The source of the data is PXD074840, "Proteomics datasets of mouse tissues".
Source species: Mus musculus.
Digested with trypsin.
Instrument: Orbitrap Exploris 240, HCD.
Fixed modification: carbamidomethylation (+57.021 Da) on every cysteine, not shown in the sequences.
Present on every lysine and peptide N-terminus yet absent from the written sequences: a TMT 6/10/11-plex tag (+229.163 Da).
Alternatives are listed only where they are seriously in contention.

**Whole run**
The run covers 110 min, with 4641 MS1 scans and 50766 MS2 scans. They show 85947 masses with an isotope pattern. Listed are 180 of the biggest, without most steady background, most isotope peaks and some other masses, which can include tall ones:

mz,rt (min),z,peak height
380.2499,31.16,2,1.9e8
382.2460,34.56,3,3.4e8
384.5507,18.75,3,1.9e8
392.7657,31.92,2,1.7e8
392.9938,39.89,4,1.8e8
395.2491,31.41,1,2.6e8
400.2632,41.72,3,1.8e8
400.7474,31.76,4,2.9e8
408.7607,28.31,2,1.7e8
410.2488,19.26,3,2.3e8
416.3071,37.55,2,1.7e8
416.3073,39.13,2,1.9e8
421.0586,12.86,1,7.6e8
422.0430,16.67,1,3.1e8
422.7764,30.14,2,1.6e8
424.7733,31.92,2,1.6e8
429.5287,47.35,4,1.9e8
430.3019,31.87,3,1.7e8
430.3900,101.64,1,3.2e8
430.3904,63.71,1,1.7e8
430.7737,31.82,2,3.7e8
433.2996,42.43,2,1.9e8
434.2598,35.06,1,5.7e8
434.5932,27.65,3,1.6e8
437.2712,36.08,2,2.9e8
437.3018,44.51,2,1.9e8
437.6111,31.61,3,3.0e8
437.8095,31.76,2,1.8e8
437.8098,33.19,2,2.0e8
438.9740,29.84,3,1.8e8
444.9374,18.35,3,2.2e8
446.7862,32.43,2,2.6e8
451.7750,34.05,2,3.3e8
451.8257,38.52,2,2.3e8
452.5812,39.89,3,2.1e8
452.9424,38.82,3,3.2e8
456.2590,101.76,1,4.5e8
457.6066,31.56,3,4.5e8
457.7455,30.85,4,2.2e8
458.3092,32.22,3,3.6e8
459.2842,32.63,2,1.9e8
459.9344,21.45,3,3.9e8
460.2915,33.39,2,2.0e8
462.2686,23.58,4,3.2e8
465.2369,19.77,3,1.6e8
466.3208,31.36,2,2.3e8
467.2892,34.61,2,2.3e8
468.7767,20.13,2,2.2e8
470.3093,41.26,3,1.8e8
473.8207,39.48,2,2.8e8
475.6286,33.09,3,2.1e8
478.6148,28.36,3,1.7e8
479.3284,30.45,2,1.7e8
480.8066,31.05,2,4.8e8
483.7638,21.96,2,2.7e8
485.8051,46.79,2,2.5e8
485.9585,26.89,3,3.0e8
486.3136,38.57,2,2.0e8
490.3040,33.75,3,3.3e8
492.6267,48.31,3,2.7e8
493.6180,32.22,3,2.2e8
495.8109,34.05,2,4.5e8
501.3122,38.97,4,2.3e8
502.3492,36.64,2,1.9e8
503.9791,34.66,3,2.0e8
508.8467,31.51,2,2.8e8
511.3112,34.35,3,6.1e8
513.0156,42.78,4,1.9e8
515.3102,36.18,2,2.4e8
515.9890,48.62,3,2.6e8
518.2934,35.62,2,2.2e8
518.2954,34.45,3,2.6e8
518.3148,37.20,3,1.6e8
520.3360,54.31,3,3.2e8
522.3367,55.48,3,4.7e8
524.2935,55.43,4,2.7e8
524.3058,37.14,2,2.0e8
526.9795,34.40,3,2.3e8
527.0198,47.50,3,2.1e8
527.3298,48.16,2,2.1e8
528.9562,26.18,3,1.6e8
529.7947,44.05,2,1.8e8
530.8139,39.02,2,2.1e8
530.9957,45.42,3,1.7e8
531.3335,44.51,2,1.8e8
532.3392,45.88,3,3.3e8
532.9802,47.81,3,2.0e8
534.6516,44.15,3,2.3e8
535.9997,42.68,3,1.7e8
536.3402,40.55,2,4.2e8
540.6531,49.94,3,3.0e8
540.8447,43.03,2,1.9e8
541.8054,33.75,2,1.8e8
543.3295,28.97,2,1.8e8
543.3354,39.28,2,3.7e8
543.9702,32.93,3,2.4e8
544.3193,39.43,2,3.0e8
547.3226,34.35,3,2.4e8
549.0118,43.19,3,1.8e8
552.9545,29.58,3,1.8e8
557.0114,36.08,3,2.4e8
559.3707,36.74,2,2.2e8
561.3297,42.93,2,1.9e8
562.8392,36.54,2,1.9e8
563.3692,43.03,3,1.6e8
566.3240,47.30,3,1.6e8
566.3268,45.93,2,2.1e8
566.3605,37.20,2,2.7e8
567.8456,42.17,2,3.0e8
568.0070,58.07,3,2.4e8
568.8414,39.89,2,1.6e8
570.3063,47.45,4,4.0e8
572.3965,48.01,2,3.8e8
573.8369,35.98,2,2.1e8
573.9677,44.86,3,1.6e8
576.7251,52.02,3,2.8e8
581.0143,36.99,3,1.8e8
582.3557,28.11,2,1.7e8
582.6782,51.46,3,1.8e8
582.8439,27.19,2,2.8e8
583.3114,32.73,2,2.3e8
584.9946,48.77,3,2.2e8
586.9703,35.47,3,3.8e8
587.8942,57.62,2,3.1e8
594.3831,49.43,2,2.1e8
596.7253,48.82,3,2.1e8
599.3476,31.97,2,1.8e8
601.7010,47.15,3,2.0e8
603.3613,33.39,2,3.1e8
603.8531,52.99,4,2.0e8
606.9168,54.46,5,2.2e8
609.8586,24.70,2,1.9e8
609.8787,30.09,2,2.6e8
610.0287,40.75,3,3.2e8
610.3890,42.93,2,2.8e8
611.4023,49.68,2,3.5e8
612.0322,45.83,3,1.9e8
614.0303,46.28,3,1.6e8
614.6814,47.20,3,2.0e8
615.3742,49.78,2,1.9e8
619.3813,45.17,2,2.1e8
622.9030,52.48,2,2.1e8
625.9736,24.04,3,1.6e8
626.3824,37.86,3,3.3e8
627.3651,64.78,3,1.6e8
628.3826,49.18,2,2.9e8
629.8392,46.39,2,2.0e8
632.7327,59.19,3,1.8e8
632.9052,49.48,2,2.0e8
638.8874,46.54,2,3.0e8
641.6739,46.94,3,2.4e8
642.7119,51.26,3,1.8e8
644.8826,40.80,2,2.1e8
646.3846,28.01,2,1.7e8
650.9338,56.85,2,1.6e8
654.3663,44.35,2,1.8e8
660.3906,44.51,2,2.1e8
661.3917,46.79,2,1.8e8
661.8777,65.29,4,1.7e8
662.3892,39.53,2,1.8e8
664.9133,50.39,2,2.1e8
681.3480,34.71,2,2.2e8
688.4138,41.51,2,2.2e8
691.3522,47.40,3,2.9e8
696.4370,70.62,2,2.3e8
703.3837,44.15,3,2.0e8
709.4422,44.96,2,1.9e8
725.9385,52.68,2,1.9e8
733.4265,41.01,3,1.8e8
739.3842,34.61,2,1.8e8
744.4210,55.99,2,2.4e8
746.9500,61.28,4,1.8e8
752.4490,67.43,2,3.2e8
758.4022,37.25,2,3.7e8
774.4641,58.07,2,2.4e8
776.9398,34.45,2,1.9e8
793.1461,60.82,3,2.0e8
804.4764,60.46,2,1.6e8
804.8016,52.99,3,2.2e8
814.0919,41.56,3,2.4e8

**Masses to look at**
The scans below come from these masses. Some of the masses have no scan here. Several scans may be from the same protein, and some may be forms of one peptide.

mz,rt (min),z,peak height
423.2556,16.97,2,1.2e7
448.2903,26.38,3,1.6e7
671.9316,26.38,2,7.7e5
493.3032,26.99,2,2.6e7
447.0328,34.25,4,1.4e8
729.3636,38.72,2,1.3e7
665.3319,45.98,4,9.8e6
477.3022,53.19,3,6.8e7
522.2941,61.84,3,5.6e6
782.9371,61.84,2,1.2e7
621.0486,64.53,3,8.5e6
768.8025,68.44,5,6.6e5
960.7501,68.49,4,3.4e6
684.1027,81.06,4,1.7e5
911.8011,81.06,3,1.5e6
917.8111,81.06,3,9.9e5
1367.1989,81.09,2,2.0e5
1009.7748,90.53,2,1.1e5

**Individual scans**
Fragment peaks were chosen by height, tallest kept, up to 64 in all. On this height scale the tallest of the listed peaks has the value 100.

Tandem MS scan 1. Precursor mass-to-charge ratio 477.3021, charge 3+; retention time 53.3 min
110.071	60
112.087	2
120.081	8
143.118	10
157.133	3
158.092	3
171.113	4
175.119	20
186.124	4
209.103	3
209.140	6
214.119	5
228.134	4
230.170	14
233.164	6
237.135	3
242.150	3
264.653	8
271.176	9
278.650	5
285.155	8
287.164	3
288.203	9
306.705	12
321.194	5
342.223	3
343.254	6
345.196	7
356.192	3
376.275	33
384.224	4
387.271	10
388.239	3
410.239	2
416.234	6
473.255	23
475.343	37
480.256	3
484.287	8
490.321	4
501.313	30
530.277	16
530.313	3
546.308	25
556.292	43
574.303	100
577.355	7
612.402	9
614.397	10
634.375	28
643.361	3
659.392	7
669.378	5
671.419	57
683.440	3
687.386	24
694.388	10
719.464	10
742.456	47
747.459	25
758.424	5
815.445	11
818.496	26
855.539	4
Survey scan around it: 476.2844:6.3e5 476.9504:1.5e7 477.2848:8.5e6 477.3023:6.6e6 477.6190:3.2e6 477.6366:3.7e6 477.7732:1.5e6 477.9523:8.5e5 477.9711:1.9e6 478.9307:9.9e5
Proposed sequence: LFSGLAHVK 99%
Interpreted peaks:
110.071	60	imm(H)
112.087	2	n/a
120.081	8	imm(F)
143.118	10	n/a
157.133	3	n/a
158.092	3	n/a
171.113	4	n/a
175.119	20	n/a
186.124	4	n/a
209.103	3	n/a
209.140	6	n/a
214.119	5	n/a
228.134	4	n/a
230.170	14	tag ion
233.164	6	n/a
237.135	3	n/a
242.150	3	int(GLA)
264.653	8	n/a
271.176	9	n/a
278.650	5	n/a
285.155	8	n/a
287.164	3	n/a
288.203	9	n/a
306.705	12	y3^2+
321.194	5	n/a
342.223	3	y4^2+
343.254	6	b1
345.196	7	n/a
356.192	3	n/a
376.275	33	y1
384.224	4	n/a
387.271	10	n/a
388.239	3	n/a
410.239	2	n/a
416.234	6	n/a
473.255	23	n/a
475.343	37	y2
480.256	3	n/a
484.287	8	n/a
490.321	4	b2
501.313	30	n/a
530.277	16	n/a
530.313	3	n/a
546.308	25	n/a
556.292	43	n/a
574.303	100	n/a
577.355	7	b3
612.402	9	y3
614.397	10	n/a
634.375	28	b4
643.361	3	n/a
659.392	7	n/a
669.378	5	n/a
671.419	57	n/a
683.440	3	y4
687.386	24	n/a
694.388	10	n/a
719.464	10	a5
742.456	47	n/a
747.459	25	b5
758.424	5	n/a
815.445	11	n/a
818.496	26	b6
855.539	4	n/a

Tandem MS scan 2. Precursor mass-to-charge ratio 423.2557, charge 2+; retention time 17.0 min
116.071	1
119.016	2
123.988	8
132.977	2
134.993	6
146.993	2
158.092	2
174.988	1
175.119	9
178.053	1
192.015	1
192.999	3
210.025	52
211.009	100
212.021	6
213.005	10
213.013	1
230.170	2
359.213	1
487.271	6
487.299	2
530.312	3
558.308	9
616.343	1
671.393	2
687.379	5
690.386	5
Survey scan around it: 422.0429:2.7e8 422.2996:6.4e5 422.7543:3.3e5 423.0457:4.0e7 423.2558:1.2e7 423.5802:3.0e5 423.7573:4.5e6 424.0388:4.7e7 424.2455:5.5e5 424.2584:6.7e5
Proposed sequence: unidentified

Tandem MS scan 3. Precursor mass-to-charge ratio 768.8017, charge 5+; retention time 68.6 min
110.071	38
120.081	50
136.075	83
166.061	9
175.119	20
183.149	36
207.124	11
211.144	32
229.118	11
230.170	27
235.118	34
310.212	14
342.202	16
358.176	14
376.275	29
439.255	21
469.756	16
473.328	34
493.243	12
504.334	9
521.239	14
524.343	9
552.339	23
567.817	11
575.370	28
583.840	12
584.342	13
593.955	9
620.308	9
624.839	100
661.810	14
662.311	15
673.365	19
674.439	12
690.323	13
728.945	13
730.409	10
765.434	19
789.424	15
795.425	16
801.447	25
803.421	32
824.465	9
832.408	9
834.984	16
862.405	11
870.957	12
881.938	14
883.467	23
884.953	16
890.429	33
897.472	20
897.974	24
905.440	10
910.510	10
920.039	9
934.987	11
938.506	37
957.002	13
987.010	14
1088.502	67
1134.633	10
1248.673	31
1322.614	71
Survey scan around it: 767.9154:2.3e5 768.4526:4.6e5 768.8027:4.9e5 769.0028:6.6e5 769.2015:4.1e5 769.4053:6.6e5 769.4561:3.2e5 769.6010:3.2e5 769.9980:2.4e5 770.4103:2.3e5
Proposed sequence: QCIVAHPVNPPYYVPLVELVPHPETAPATMDR 99%
Interpreted peaks:
110.071	38	imm(H)
120.081	50	n/a
136.075	83	imm(Y)
166.061	9	n/a
175.119	20	y1
183.149	36	int(PL-28)
207.124	11	int(HP-28)
211.144	32	int(PL)
229.118	11	int(VE)
230.170	27	tag ion
235.118	34	int(HP)
310.212	14	int(VPL)
342.202	16	int(LVE)
358.176	14	int(PPY)
376.275	29	n/a
439.255	21	int(PLVE)
469.756	16	b6^2+
473.328	34	n/a
493.243	12	n/a
504.334	9	n/a
521.239	14	int(PPYY)
524.343	9	n/a
552.339	23	int(PLVEL)
567.817	11	b8^2+
575.370	28	n/a
583.840	12	n/a
584.342	13	n/a
593.955	9	n/a
620.308	9	int(PPYYV)
624.839	100	b9^2+
661.810	14	y12^2+
662.311	15	y12^2+ iso1
673.365	19	b10^2+
674.439	12	n/a
690.323	13	y6
728.945	13	n/a
730.409	10	b4
765.434	19	n/a
789.424	15	n/a
795.425	16	n/a
801.447	25	b5
803.421	32	b12^2+
824.465	9	n/a
832.408	9	y15^2+
834.984	16	n/a
862.405	11	y8
870.957	12	n/a
881.938	14	y16^2+
883.467	23	n/a
884.953	16	b13^2+
890.429	33	n/a
897.472	20	n/a
897.974	24	n/a
905.440	10	n/a
910.510	10	a6
920.039	9	n/a
934.987	11	n/a
938.506	37	b6
957.002	13	n/a
987.010	14	y18^2+
1088.502	67	y10
1134.633	10	b8
1248.673	31	b9
1322.614	71	y12

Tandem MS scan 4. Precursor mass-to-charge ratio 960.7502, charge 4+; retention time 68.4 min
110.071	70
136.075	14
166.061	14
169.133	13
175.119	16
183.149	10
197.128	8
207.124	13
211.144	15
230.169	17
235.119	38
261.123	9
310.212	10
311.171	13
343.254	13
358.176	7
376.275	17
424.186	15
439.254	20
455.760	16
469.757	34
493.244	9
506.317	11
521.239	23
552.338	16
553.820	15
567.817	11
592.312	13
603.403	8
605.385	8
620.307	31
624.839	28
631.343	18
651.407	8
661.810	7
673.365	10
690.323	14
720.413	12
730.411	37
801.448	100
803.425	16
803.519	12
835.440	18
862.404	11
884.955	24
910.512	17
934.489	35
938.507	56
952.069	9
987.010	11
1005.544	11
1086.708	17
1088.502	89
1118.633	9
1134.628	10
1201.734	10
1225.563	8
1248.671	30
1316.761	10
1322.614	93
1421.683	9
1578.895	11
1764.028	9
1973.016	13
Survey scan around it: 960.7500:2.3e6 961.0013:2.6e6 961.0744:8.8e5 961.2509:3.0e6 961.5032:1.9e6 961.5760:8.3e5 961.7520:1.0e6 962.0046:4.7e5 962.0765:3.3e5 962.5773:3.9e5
Same neutral mass as scan 3, at another charge and at about the same time. Recurring here: that scan's b13^2+, y1, y6, y8, y10, y12, y12^2+ and y18^2+.
Proposed sequence: QCIVAHPVNPPYYVPLVELVPHPETAPATMDR 99%
Interpreted peaks:
110.071	70	imm(H)
136.075	14	imm(Y)
166.061	14	n/a
169.133	13	int(PV-28)
175.119	16	y1
183.149	10	int(PL-28)
197.128	8	int(PV)
207.124	13	int(HP-28)
211.144	15	int(PL)
230.169	17	tag ion
235.119	38	int(HP)
261.123	9	int(PY)
310.212	10	int(VPL)
311.171	13	int(PVN)
343.254	13	n/a
358.176	7	int(PPY)
376.275	17	n/a
424.186	15	int(PYY)
439.254	20	int(PLVE)
455.760	16	n/a
469.757	34	b6^2+
493.244	9	n/a
506.317	11	n/a
521.239	23	int(PPYY)
552.338	16	int(PLVEL)
553.820	15	n/a
567.817	11	b8^2+
592.312	13	n/a
603.403	8	n/a
605.385	8	n/a
620.307	31	int(PPYYV)
624.839	28	b9^2+
631.343	18	b3
651.407	8	int(PLVELV)
661.810	7	y12^2+
673.365	10	b10^2+
690.323	14	y6
720.413	12	n/a
730.411	37	b4
801.448	100	b5
803.425	16	b12^2+
803.519	12	n/a
835.440	18	n/a
862.404	11	y8
884.955	24	b13^2+
910.512	17	a6
934.489	35	b14^2+
938.507	56	b6
952.069	9	n/a
987.010	11	y18^2+
1005.544	11	n/a
1086.708	17	n/a
1088.502	89	y10
1118.633	9	n/a
1134.628	10	b8
1201.734	10	n/a
1225.563	8	y11
1248.671	30	b9
1316.761	10	n/a
1322.614	93	y12
1421.683	9	y13
1578.895	11	n/a
1764.028	9	n/a
1973.016	13	y18

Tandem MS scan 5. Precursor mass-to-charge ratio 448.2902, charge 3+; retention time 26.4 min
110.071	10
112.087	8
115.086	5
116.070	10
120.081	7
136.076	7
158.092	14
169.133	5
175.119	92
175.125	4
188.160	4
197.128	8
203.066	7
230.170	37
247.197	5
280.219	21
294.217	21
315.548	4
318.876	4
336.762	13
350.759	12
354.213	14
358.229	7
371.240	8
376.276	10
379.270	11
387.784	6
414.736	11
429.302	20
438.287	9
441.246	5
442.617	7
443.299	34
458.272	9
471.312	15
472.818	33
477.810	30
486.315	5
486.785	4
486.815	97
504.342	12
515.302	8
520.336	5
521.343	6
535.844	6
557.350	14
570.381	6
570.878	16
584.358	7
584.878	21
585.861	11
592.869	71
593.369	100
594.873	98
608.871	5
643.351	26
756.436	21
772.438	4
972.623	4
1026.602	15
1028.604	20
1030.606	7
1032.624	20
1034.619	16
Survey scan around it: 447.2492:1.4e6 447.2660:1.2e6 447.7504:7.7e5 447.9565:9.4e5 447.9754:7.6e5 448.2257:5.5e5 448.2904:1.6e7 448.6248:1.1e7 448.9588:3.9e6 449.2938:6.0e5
Proposed sequence: KIGQSPVR 99%
Interpreted peaks:
110.071	10	n/a
112.087	8	imm(R-17)
115.086	5	n/a
116.070	10	n/a
120.081	7	n/a
136.076	7	n/a
158.092	14	y1-17
169.133	5	n/a
175.119	92	y1
175.125	4	n/a
188.160	4	n/a
197.128	8	n/a
203.066	7	n/a
230.170	37	tag ion
247.197	5	n/a
280.219	21	n/a
294.217	21	b1^2+
315.548	4	n/a
318.876	4	n/a
336.762	13	n/a
350.759	12	b2^2+
354.213	14	y3-17
358.229	7	n/a
371.240	8	y3
376.276	10	n/a
379.270	11	b3^2+
387.784	6	n/a
414.736	11	n/a
429.302	20	n/a
438.287	9	n/a
441.246	5	y4-17
442.617	7	p-17^3+
443.299	34	b4^2+
458.272	9	y4
471.312	15	n/a
472.818	33	n/a
477.810	30	b5-18^2+
486.315	5	n/a
486.785	4	n/a
486.815	97	b5^2+
504.342	12	n/a
515.302	8	n/a
520.336	5	n/a
521.343	6	n/a
535.844	6	n/a
557.350	14	n/a
570.381	6	n/a
570.878	16	n/a
584.358	7	n/a
584.878	21	b7^2+
585.861	11	n/a
592.869	71	n/a
593.369	100	n/a
594.873	98	n/a
608.871	5	n/a
643.351	26	y6
756.436	21	y7
772.438	4	n/a
972.623	4	b5
1026.602	15	n/a
1028.604	20	n/a
1030.606	7	n/a
1032.624	20	n/a
1034.619	16	n/a

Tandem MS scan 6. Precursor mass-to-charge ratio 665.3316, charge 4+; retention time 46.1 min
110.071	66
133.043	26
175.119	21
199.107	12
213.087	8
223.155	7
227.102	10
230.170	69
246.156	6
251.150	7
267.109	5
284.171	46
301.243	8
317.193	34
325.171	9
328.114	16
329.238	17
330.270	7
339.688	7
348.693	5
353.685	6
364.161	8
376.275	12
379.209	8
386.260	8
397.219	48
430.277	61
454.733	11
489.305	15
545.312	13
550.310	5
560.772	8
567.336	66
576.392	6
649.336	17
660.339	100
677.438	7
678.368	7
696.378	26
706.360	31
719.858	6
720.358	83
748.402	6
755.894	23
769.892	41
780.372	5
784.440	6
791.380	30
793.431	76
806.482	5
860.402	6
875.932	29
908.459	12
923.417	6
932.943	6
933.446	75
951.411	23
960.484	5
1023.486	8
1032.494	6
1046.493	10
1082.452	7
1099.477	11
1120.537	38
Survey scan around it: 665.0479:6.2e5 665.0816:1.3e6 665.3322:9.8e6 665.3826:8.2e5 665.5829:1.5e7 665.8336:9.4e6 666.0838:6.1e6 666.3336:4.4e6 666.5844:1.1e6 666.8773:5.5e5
Proposed sequence: VSEDMCMKVPDDPEHLAAR 99%
Interpreted peaks:
110.071	66	imm(H)
133.043	26	imm(C(cam))
175.119	21	y1
199.107	12	int(PE-28)
213.087	8	int(PD)
223.155	7	int(HL-28)
227.102	10	int(PE)
230.170	69	tag ion
246.156	6	y2
251.150	7	int(HL)
267.109	5	int(EH)
284.171	46	y5^2+
301.243	8	a1
317.193	34	y3
325.171	9	n/a
328.114	16	int(PDD)
329.238	17	b1
330.270	7	n/a
339.688	7	y6-18^2+
348.693	5	y6^2+
353.685	6	n/a
364.161	8	int(PEH)
376.275	12	n/a
379.209	8	n/a
386.260	8	n/a
397.219	48	y7^2+
430.277	61	y4
454.733	11	y8^2+
489.305	15	int(MK)
545.312	13	b3
550.310	5	y5-17
560.772	8	y10^2+
567.336	66	y5
576.392	6	n/a
649.336	17	int(CMK)
660.339	100	b4
677.438	7	n/a
678.368	7	y6-18
696.378	26	y6
706.360	31	n/a
719.858	6	n/a
720.358	83	b8^2+
748.402	6	int(CMKV)
755.894	23	n/a
769.892	41	b9^2+
780.372	5	int(MCMK)
784.440	6	n/a
791.380	30	b5
793.431	76	y7
806.482	5	n/a
860.402	6	n/a
875.932	29	b11^2+
908.459	12	y8
923.417	6	a6
932.943	6	n/a
933.446	75	b12^2+
951.411	23	b6
960.484	5	n/a
1023.486	8	y9
1032.494	6	n/a
1046.493	10	b14^2+
1082.452	7	b7
1099.477	11	n/a
1120.537	38	y10

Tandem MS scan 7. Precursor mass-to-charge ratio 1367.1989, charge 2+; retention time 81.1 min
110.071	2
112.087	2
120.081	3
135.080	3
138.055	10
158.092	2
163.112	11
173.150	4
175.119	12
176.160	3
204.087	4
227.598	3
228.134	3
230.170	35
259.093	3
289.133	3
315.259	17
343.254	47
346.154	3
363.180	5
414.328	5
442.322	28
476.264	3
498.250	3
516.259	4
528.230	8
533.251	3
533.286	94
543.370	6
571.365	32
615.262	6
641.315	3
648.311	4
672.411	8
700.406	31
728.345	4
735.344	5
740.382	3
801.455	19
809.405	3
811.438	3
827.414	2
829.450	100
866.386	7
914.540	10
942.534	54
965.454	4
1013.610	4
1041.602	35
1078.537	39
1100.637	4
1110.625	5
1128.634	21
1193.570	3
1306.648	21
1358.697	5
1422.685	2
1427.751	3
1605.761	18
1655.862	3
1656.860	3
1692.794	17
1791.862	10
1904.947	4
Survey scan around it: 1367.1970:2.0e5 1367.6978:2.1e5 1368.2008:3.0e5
Proposed sequence: LVEEEIVSPSDLDLVMSDGLGMR 99%
Interpreted peaks:
110.071	2	n/a
112.087	2	imm(R-17)
120.081	3	n/a
135.080	3	n/a
138.055	10	n/a
158.092	2	y1-17
163.112	11	n/a
173.150	4	n/a
175.119	12	y1
176.160	3	n/a
204.087	4	n/a
227.598	3	n/a
228.134	3	int(GLG)
230.170	35	tag ion
259.093	3	int(EE)
289.133	3	y2-17
315.259	17	a1
343.254	47	b1
346.154	3	y3-17
363.180	5	y3
414.328	5	a2
442.322	28	b2
476.264	3	y4
498.250	3	n/a
516.259	4	y5-17
528.230	8	int(PSDLD)
533.251	3	n/a
533.286	94	y5
543.370	6	a3
571.365	32	b3
615.262	6	n/a
641.315	3	int(PSDLDL)
648.311	4	y6
672.411	8	a4
700.406	31	b4
728.345	4	n/a
735.344	5	y7
740.382	3	n/a
801.455	19	a5
809.405	3	n/a
811.438	3	b5-18
827.414	2	n/a
829.450	100	b5
866.386	7	y8
914.540	10	a6
942.534	54	b6
965.454	4	y9
1013.610	4	a7
1041.602	35	b7
1078.537	39	y10
1100.637	4	a8
1110.625	5	b8-18
1128.634	21	b8
1193.570	3	y11
1306.648	21	y12
1358.697	5	n/a
1422.685	2	n/a
1427.751	3	b11
1605.761	18	y15
1655.862	3	b13
1656.860	3	b13 iso1
1692.794	17	y16
1791.862	10	y17
1904.947	4	y18

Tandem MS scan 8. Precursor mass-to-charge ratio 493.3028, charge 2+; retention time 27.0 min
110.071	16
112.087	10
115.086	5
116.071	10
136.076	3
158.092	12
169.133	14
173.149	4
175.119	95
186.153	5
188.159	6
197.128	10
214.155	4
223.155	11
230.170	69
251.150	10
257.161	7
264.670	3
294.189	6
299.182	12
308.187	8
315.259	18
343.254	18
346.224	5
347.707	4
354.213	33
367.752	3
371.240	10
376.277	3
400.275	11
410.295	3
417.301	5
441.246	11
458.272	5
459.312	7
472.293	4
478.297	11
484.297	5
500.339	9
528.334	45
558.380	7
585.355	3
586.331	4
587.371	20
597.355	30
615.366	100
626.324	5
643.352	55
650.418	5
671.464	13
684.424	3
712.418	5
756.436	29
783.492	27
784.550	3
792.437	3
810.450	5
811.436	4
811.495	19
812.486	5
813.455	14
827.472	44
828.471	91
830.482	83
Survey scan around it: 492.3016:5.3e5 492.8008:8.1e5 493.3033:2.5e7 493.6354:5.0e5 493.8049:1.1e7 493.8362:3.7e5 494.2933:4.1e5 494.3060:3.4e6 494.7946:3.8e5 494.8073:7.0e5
Compared with scan 5, this peptide measures about 357.26 Da lighter. The peaks in common include that scan's y1, y3, y4 and y6. Shifted by that mass: scan 5's b5 to 615.366 (b4 here).
Proposed sequence: IGQSPVR 99%
Interpreted peaks:
110.071	16	n/a
112.087	10	imm(R-17)
115.086	5	n/a
116.071	10	n/a
136.076	3	n/a
158.092	12	y1-17
169.133	14	int(PV-28)
173.149	4	n/a
175.119	95	y1
186.153	5	n/a
188.159	6	n/a
197.128	10	int(PV)
214.155	4	n/a
223.155	11	n/a
230.170	69	tag ion
251.150	10	n/a
257.161	7	y2-17
264.670	3	n/a
294.189	6	n/a
299.182	12	n/a
308.187	8	n/a
315.259	18	a1
343.254	18	b1
346.224	5	n/a
347.707	4	n/a
354.213	33	y3-17
367.752	3	n/a
371.240	10	y3
376.277	3	n/a
400.275	11	b2
410.295	3	n/a
417.301	5	n/a
441.246	11	y4-17
458.272	5	y4
459.312	7	n/a
472.293	4	n/a
478.297	11	n/a
484.297	5	p-18^2+
500.339	9	a3
528.334	45	b3
558.380	7	n/a
585.355	3	n/a
586.331	4	y5
587.371	20	a4
597.355	30	b4-18
615.366	100	b4
626.324	5	y6-17
643.352	55	y6
650.418	5	n/a
671.464	13	n/a
684.424	3	a5
712.418	5	b5
756.436	29	n/a
783.492	27	n/a
784.550	3	n/a
792.437	3	n/a
810.450	5	n/a
811.436	4	n/a
811.495	19	n/a
812.486	5	n/a
813.455	14	n/a
827.472	44	n/a
828.471	91	n/a
830.482	83	n/a

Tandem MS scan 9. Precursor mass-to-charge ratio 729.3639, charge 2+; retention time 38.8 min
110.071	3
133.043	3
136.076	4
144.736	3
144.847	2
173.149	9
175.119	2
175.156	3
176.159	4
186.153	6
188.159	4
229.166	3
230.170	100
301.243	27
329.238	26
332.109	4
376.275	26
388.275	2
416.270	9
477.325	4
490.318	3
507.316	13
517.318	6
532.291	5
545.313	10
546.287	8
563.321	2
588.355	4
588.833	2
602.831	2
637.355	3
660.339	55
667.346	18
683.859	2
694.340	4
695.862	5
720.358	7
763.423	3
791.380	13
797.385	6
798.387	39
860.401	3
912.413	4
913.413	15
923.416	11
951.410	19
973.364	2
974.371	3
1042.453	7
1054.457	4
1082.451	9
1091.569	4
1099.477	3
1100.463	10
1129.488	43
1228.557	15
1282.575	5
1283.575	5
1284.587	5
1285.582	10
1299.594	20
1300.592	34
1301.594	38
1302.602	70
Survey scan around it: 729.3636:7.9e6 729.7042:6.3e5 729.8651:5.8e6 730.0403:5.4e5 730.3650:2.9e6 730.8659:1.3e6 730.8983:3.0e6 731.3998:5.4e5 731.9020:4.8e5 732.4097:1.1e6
Relative to scan 6, this peptide measures about 1200.58 Da lighter. Shared peaks include that scan's b1, b3, b4, b5, b6 and b7.
Proposed sequence: VSEDMCMK 99%
Interpreted peaks:
110.071	3	n/a
133.043	3	imm(C(cam))
136.076	4	n/a
144.736	3	n/a
144.847	2	n/a
173.149	9	n/a
175.119	2	n/a
175.156	3	n/a
176.159	4	n/a
186.153	6	n/a
188.159	4	n/a
229.166	3	n/a
230.170	100	tag ion
301.243	27	a1
329.238	26	b1
332.109	4	int(SED)
376.275	26	y1
388.275	2	a2
416.270	9	b2
477.325	4	n/a
490.318	3	n/a
507.316	13	y2
517.318	6	a3
532.291	5	n/a
545.313	10	b3
546.287	8	n/a
563.321	2	n/a
588.355	4	n/a
588.833	2	n/a
602.831	2	n/a
637.355	3	n/a
660.339	55	b4
667.346	18	y3
683.859	2	n/a
694.340	4	n/a
695.862	5	n/a
720.358	7	p-18^2+
763.423	3	n/a
791.380	13	b5
797.385	6	n/a
798.387	39	y4
860.401	3	n/a
912.413	4	n/a
913.413	15	y5
923.416	11	a6
951.410	19	b6
973.364	2	n/a
974.371	3	n/a
1042.453	7	y6
1054.457	4	a7
1082.451	9	b7
1091.569	4	n/a
1099.477	3	n/a
1100.463	10	n/a
1129.488	43	y7
1228.557	15	n/a
1282.575	5	n/a
1283.575	5	n/a
1284.587	5	n/a
1285.582	10	n/a
1299.594	20	n/a
1300.592	34	n/a
1301.594	38	n/a
1302.602	70	n/a

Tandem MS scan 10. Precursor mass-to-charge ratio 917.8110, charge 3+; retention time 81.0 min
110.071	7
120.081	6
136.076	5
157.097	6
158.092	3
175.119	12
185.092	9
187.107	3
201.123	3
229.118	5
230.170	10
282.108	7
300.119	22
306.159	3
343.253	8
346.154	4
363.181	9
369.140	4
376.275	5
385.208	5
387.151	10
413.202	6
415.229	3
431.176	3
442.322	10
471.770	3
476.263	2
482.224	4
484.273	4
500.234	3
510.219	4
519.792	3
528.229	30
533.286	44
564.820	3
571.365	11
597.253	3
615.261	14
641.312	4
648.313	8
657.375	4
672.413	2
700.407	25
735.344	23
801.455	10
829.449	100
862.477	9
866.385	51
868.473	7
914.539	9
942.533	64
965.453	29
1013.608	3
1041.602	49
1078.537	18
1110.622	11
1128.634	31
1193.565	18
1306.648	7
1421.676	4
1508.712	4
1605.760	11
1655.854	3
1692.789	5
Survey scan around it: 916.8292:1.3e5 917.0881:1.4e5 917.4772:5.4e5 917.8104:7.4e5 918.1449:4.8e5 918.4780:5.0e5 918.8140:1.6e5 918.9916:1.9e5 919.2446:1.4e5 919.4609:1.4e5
Proposed sequence: LVEEEIVSP(ox)SDLDLVMSDGLGMR isolated at M+2 90%
Interpreted peaks:
110.071	7	n/a
120.081	6	n/a
136.076	5	n/a
157.097	6	n/a
158.092	3	y1-17
175.119	12	y1
185.092	9	n/a
187.107	3	int(VS)
201.123	3	int(VE-28)
229.118	5	int(VE)
230.170	10	tag ion
282.108	7	n/a
300.119	22	n/a
306.159	3	y2
343.253	8	b1
346.154	4	y3-17
363.181	9	y3
369.140	4	n/a
376.275	5	n/a
385.208	5	n/a
387.151	10	n/a
413.202	6	n/a
415.229	3	n/a
431.176	3	int(SDLD)
442.322	10	b2
471.770	3	n/a
476.263	2	y4
482.224	4	n/a
484.273	4	n/a
500.234	3	n/a
510.219	4	n/a
519.792	3	n/a
528.229	30	n/a
533.286	44	y5
564.820	3	n/a
571.365	11	b3
597.253	3	n/a
615.261	14	n/a
641.312	4	n/a
648.313	8	y6
657.375	4	n/a
672.413	2	a4
700.407	25	b4
735.344	23	y7
801.455	10	a5
829.449	100	b5
862.477	9	n/a
866.385	51	y8
868.473	7	n/a
914.539	9	a6
942.533	64	b6
965.453	29	y9
1013.608	3	a7
1041.602	49	b7
1078.537	18	y10
1110.622	11	b8-18
1128.634	31	b8
1193.565	18	y11
1306.648	7	y12
1421.676	4	y13
1508.712	4	y14
1605.760	11	n/a
1655.854	3	n/a
1692.789	5	n/a

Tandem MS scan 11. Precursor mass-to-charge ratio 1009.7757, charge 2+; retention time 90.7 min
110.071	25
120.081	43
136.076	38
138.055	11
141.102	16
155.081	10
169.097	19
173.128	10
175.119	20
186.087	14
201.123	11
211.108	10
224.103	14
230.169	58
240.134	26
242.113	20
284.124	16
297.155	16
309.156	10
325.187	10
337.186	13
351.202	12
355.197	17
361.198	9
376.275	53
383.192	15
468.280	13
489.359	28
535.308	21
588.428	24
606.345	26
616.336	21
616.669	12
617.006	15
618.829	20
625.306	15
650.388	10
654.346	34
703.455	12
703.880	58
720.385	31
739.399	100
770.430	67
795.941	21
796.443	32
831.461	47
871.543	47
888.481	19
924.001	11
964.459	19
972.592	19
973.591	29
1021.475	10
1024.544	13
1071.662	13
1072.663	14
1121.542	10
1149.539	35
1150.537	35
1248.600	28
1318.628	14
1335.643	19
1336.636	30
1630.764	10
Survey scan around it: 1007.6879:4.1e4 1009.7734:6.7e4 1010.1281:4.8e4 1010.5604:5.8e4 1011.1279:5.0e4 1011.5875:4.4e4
Proposed sequence: none found

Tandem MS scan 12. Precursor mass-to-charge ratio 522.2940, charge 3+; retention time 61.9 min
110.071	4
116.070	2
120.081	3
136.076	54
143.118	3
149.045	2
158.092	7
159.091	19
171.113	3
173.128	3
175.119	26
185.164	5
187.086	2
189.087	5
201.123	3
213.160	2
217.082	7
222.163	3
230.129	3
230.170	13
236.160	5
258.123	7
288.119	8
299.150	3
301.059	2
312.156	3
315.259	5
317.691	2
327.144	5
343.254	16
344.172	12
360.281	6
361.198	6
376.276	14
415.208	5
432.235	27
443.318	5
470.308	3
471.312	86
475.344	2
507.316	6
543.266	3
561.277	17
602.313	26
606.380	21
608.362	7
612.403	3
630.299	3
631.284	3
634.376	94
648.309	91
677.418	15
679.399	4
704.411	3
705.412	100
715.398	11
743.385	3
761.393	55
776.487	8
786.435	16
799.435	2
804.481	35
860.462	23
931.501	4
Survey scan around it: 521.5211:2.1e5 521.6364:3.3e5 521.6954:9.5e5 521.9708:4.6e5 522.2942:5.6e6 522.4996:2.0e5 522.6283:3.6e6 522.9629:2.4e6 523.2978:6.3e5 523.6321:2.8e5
Proposed sequence: LQYAVISEAWR 99%
Interpreted peaks:
110.071	4	n/a
116.070	2	n/a
120.081	3	n/a
136.076	54	imm(Y)
143.118	3	int(AV-28)
149.045	2	n/a
158.092	7	y1-17
159.091	19	imm(W)
171.113	3	int(AV)
173.128	3	int(IS-28)
175.119	26	y1
185.164	5	int(VI-28)
187.086	2	n/a
189.087	5	int(SE-28)
201.123	3	int(IS)
213.160	2	int(VI)
217.082	7	int(SE)
222.163	3	n/a
230.129	3	int(AW-28)
230.170	13	tag ion
236.160	5	n/a
258.123	7	int(AW)
288.119	8	int(SEA)
299.150	3	n/a
301.059	2	n/a
312.156	3	n/a
315.259	5	a1
317.691	2	n/a
327.144	5	n/a
343.254	16	b1
344.172	12	y2-17
360.281	6	n/a
361.198	6	y2
376.276	14	n/a
415.208	5	y3-17
432.235	27	y3
443.318	5	a2
470.308	3	n/a
471.312	86	b2
475.344	2	n/a
507.316	6	n/a
543.266	3	y4-18
561.277	17	y4
602.313	26	n/a
606.380	21	a3
608.362	7	n/a
612.403	3	n/a
630.299	3	y5-18
631.284	3	y5-17
634.376	94	b3
648.309	91	y5
677.418	15	a4
679.399	4	n/a
704.411	3	n/a
705.412	100	b4
715.398	11	n/a
743.385	3	y6-18
761.393	55	y6
776.487	8	a5
786.435	16	n/a
799.435	2	n/a
804.481	35	b5
860.462	23	y7
931.501	4	y8

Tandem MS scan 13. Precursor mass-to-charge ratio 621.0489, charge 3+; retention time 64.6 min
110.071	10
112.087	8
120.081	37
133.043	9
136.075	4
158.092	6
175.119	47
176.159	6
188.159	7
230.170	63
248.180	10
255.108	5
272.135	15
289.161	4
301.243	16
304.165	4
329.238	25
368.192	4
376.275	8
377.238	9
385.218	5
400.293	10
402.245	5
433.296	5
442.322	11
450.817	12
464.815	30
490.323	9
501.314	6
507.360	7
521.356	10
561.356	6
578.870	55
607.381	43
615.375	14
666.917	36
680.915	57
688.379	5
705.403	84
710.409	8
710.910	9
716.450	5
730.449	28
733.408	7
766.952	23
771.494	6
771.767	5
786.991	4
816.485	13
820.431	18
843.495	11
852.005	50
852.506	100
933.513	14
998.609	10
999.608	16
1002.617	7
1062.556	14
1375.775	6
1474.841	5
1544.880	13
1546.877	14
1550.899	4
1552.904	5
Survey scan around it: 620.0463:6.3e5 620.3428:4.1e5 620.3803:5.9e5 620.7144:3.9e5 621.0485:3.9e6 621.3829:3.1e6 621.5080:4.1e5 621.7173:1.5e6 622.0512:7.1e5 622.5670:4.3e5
Proposed sequence: VLKEIDGFVLNR 99%
Interpreted peaks:
110.071	10	n/a
112.087	8	imm(R-17)
120.081	37	imm(F)
133.043	9	n/a
136.075	4	n/a
158.092	6	y1-17
175.119	47	y1
176.159	6	n/a
188.159	7	n/a
230.170	63	tag ion
248.180	10	n/a
255.108	5	n/a
272.135	15	y2-17
289.161	4	y2
301.243	16	a1
304.165	4	int(GFV)
329.238	25	b1
368.192	4	n/a
376.275	8	n/a
377.238	9	n/a
385.218	5	y3-17
400.293	10	b3^2+
402.245	5	y3
433.296	5	n/a
442.322	11	b2
450.817	12	n/a
464.815	30	b4^2+
490.323	9	n/a
501.314	6	y4
507.360	7	n/a
521.356	10	b5^2+
561.356	6	n/a
578.870	55	b6^2+
607.381	43	b7^2+
615.375	14	p-17^3+
666.917	36	n/a
680.915	57	b8^2+
688.379	5	y6-17
705.403	84	y6
710.409	8	y10^2+
710.910	9	y10^2+ iso1
716.450	5	n/a
730.449	28	b9^2+
733.408	7	n/a
766.952	23	y11^2+
771.494	6	n/a
771.767	5	n/a
786.991	4	b10^2+
816.485	13	n/a
820.431	18	y7
843.495	11	n/a
852.005	50	n/a
852.506	100	n/a
933.513	14	y8
998.609	10	n/a
999.608	16	n/a
1002.617	7	n/a
1062.556	14	y9
1375.775	6	n/a
1474.841	5	n/a
1544.880	13	n/a
1546.877	14	n/a
1550.899	4	n/a
1552.904	5	n/a

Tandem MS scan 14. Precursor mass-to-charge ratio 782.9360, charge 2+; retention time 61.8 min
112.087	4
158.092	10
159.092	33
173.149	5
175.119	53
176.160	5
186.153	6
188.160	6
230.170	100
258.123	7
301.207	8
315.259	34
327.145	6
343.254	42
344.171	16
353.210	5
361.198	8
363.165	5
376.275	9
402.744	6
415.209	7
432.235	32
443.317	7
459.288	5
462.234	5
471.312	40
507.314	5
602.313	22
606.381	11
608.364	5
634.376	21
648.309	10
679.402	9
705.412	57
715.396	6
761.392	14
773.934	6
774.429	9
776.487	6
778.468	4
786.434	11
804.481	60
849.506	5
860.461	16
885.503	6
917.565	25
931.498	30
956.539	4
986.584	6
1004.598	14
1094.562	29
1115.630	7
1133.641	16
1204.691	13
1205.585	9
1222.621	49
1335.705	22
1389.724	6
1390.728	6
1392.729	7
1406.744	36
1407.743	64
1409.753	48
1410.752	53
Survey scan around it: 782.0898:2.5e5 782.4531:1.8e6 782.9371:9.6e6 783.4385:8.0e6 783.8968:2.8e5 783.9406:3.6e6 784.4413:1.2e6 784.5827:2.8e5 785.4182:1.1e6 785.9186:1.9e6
Same neutral mass as scan 12, at another charge and at about the same time. The peaks in common include that scan's b5, y1, y2, y3, y5, y6, y7 and y8.
Proposed sequence: LQYAVISEAWR 99%
Interpreted peaks:
112.087	4	imm(R-17)
158.092	10	y1-17
159.092	33	imm(W)
173.149	5	n/a
175.119	53	y1
176.160	5	n/a
186.153	6	n/a
188.160	6	n/a
230.170	100	tag ion
258.123	7	int(AW)
301.207	8	n/a
315.259	34	a1
327.145	6	n/a
343.254	42	b1
344.171	16	y2-17
353.210	5	n/a
361.198	8	y2
363.165	5	int(QYA)
376.275	9	n/a
402.744	6	n/a
415.209	7	y3-17
432.235	32	y3
443.317	7	a2
459.288	5	n/a
462.234	5	int(QYAV)
471.312	40	b2
507.314	5	n/a
602.313	22	n/a
606.381	11	a3
608.364	5	n/a
634.376	21	b3
648.309	10	y5
679.402	9	n/a
705.412	57	b4
715.396	6	n/a
761.392	14	y6
773.934	6	p-18^2+
774.429	9	p-17^2+
776.487	6	a5
778.468	4	n/a
786.434	11	n/a
804.481	60	b5
849.506	5	n/a
860.461	16	y7
885.503	6	n/a
917.565	25	b6
931.498	30	y8
956.539	4	n/a
986.584	6	b7-18
1004.598	14	b7
1094.562	29	y9
1115.630	7	b8-18
1133.641	16	b8
1204.691	13	n/a
1205.585	9	y10-17
1222.621	49	y10
1335.705	22	n/a
1389.724	6	n/a
1390.728	6	n/a
1392.729	7	n/a
1406.744	36	n/a
1407.743	64	n/a
1409.753	48	n/a
1410.752	53	n/a

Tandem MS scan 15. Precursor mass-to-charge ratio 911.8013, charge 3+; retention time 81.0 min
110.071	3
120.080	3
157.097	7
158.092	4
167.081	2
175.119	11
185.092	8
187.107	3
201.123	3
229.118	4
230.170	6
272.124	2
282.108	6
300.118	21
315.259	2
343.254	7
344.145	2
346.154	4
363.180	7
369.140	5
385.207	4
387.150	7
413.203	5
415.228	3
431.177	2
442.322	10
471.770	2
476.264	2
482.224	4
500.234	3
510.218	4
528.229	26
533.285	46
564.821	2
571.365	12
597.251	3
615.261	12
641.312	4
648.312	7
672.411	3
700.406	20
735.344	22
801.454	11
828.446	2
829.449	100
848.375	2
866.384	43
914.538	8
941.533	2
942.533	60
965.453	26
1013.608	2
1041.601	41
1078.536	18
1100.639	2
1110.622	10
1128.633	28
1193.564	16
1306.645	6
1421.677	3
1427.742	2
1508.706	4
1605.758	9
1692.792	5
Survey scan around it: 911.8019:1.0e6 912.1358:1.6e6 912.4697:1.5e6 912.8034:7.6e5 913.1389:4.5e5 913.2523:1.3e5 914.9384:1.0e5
The same neutral mass as scan 7, at another charge and at about the same time. Recurring here: that scan's y7, y8, y9, y10, y11, y12, y15 and y16.
Proposed sequence: LVEEEIVSPSDLDLVMSDGLGMR 99%
Interpreted peaks:
110.071	3	n/a
120.080	3	n/a
157.097	7	int(SP-28)
158.092	4	y1-17
167.081	2	int(SP-18)
175.119	11	y1
185.092	8	int(SP)
187.107	3	int(VS)
201.123	3	int(VE-28)
229.118	4	int(VE)
230.170	6	tag ion
272.124	2	int(SPS)
282.108	6	int(PSD-18)
300.118	21	int(PSD)
315.259	2	a1
343.254	7	b1
344.145	2	int(DLD)
346.154	4	y3-17
363.180	7	y3
369.140	5	n/a
385.207	4	n/a
387.150	7	int(SPSD)
413.203	5	int(PSDL)
415.228	3	n/a
431.177	2	int(SDLD)
442.322	10	b2
471.770	2	n/a
476.264	2	y4
482.224	4	n/a
500.234	3	n/a
510.218	4	n/a
528.229	26	int(PSDLD)
533.285	46	y5
564.821	2	n/a
571.365	12	b3
597.251	3	n/a
615.261	12	n/a
641.312	4	int(PSDLDL)
648.312	7	y6
672.411	3	a4
700.406	20	b4
735.344	22	y7
801.454	11	a5
828.446	2	n/a
829.449	100	b5
848.375	2	y8-18
866.384	43	y8
914.538	8	a6
941.533	2	n/a
942.533	60	b6
965.453	26	y9
1013.608	2	a7
1041.601	41	b7
1078.536	18	y10
1100.639	2	a8
1110.622	10	b8-18
1128.633	28	b8
1193.564	16	y11
1306.645	6	y12
1421.677	3	y13
1427.742	2	b11
1508.706	4	y14
1605.758	9	y15
1692.792	5	y16

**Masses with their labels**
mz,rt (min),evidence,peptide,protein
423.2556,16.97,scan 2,unassigned,-
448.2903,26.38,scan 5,KIGQSPVR,Cryl1
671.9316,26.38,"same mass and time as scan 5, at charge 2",KIGQSPVR,Cryl1
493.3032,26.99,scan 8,IGQSPVR,Cryl1
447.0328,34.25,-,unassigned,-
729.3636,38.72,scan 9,VSEDMCMK,Cryl1
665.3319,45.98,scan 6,VSEDMCMKVPDDPEHLAAR,Cryl1
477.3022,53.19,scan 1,LFSGLAHVK,Cryl1
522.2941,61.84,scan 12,LQYAVISEAWR,Cryl1
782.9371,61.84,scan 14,LQYAVISEAWR,Cryl1
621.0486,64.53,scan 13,VLKEIDGFVLNR,Cryl1
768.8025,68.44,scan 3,QCIVAHPVNPPYYVPLVELVPHPETAPATMDR,Cryl1
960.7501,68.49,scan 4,QCIVAHPVNPPYYVPLVELVPHPETAPATMDR,Cryl1
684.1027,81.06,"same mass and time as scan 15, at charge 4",LVEEEIVSPSDLDLVMSDGLGMR,Cryl1
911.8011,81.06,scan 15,LVEEEIVSPSDLDLVMSDGLGMR,Cryl1
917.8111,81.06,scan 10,LVEEEIVSP(ox)SDLDLVMSDGLGMR isolated at M+2,Cryl1
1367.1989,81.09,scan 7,LVEEEIVSPSDLDLVMSDGLGMR,Cryl1
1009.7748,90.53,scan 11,unassigned,-

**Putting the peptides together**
- Scans 1, 3, 4, 5, 6, 7, 8, 9, 10, 12, 13, 14 and 15: 9 peptides of Lambda-crystallin homolog (Cryl1, Q99KP3). These scans cover residues 131-171, 178-231 and 280-298 of its 319 residues.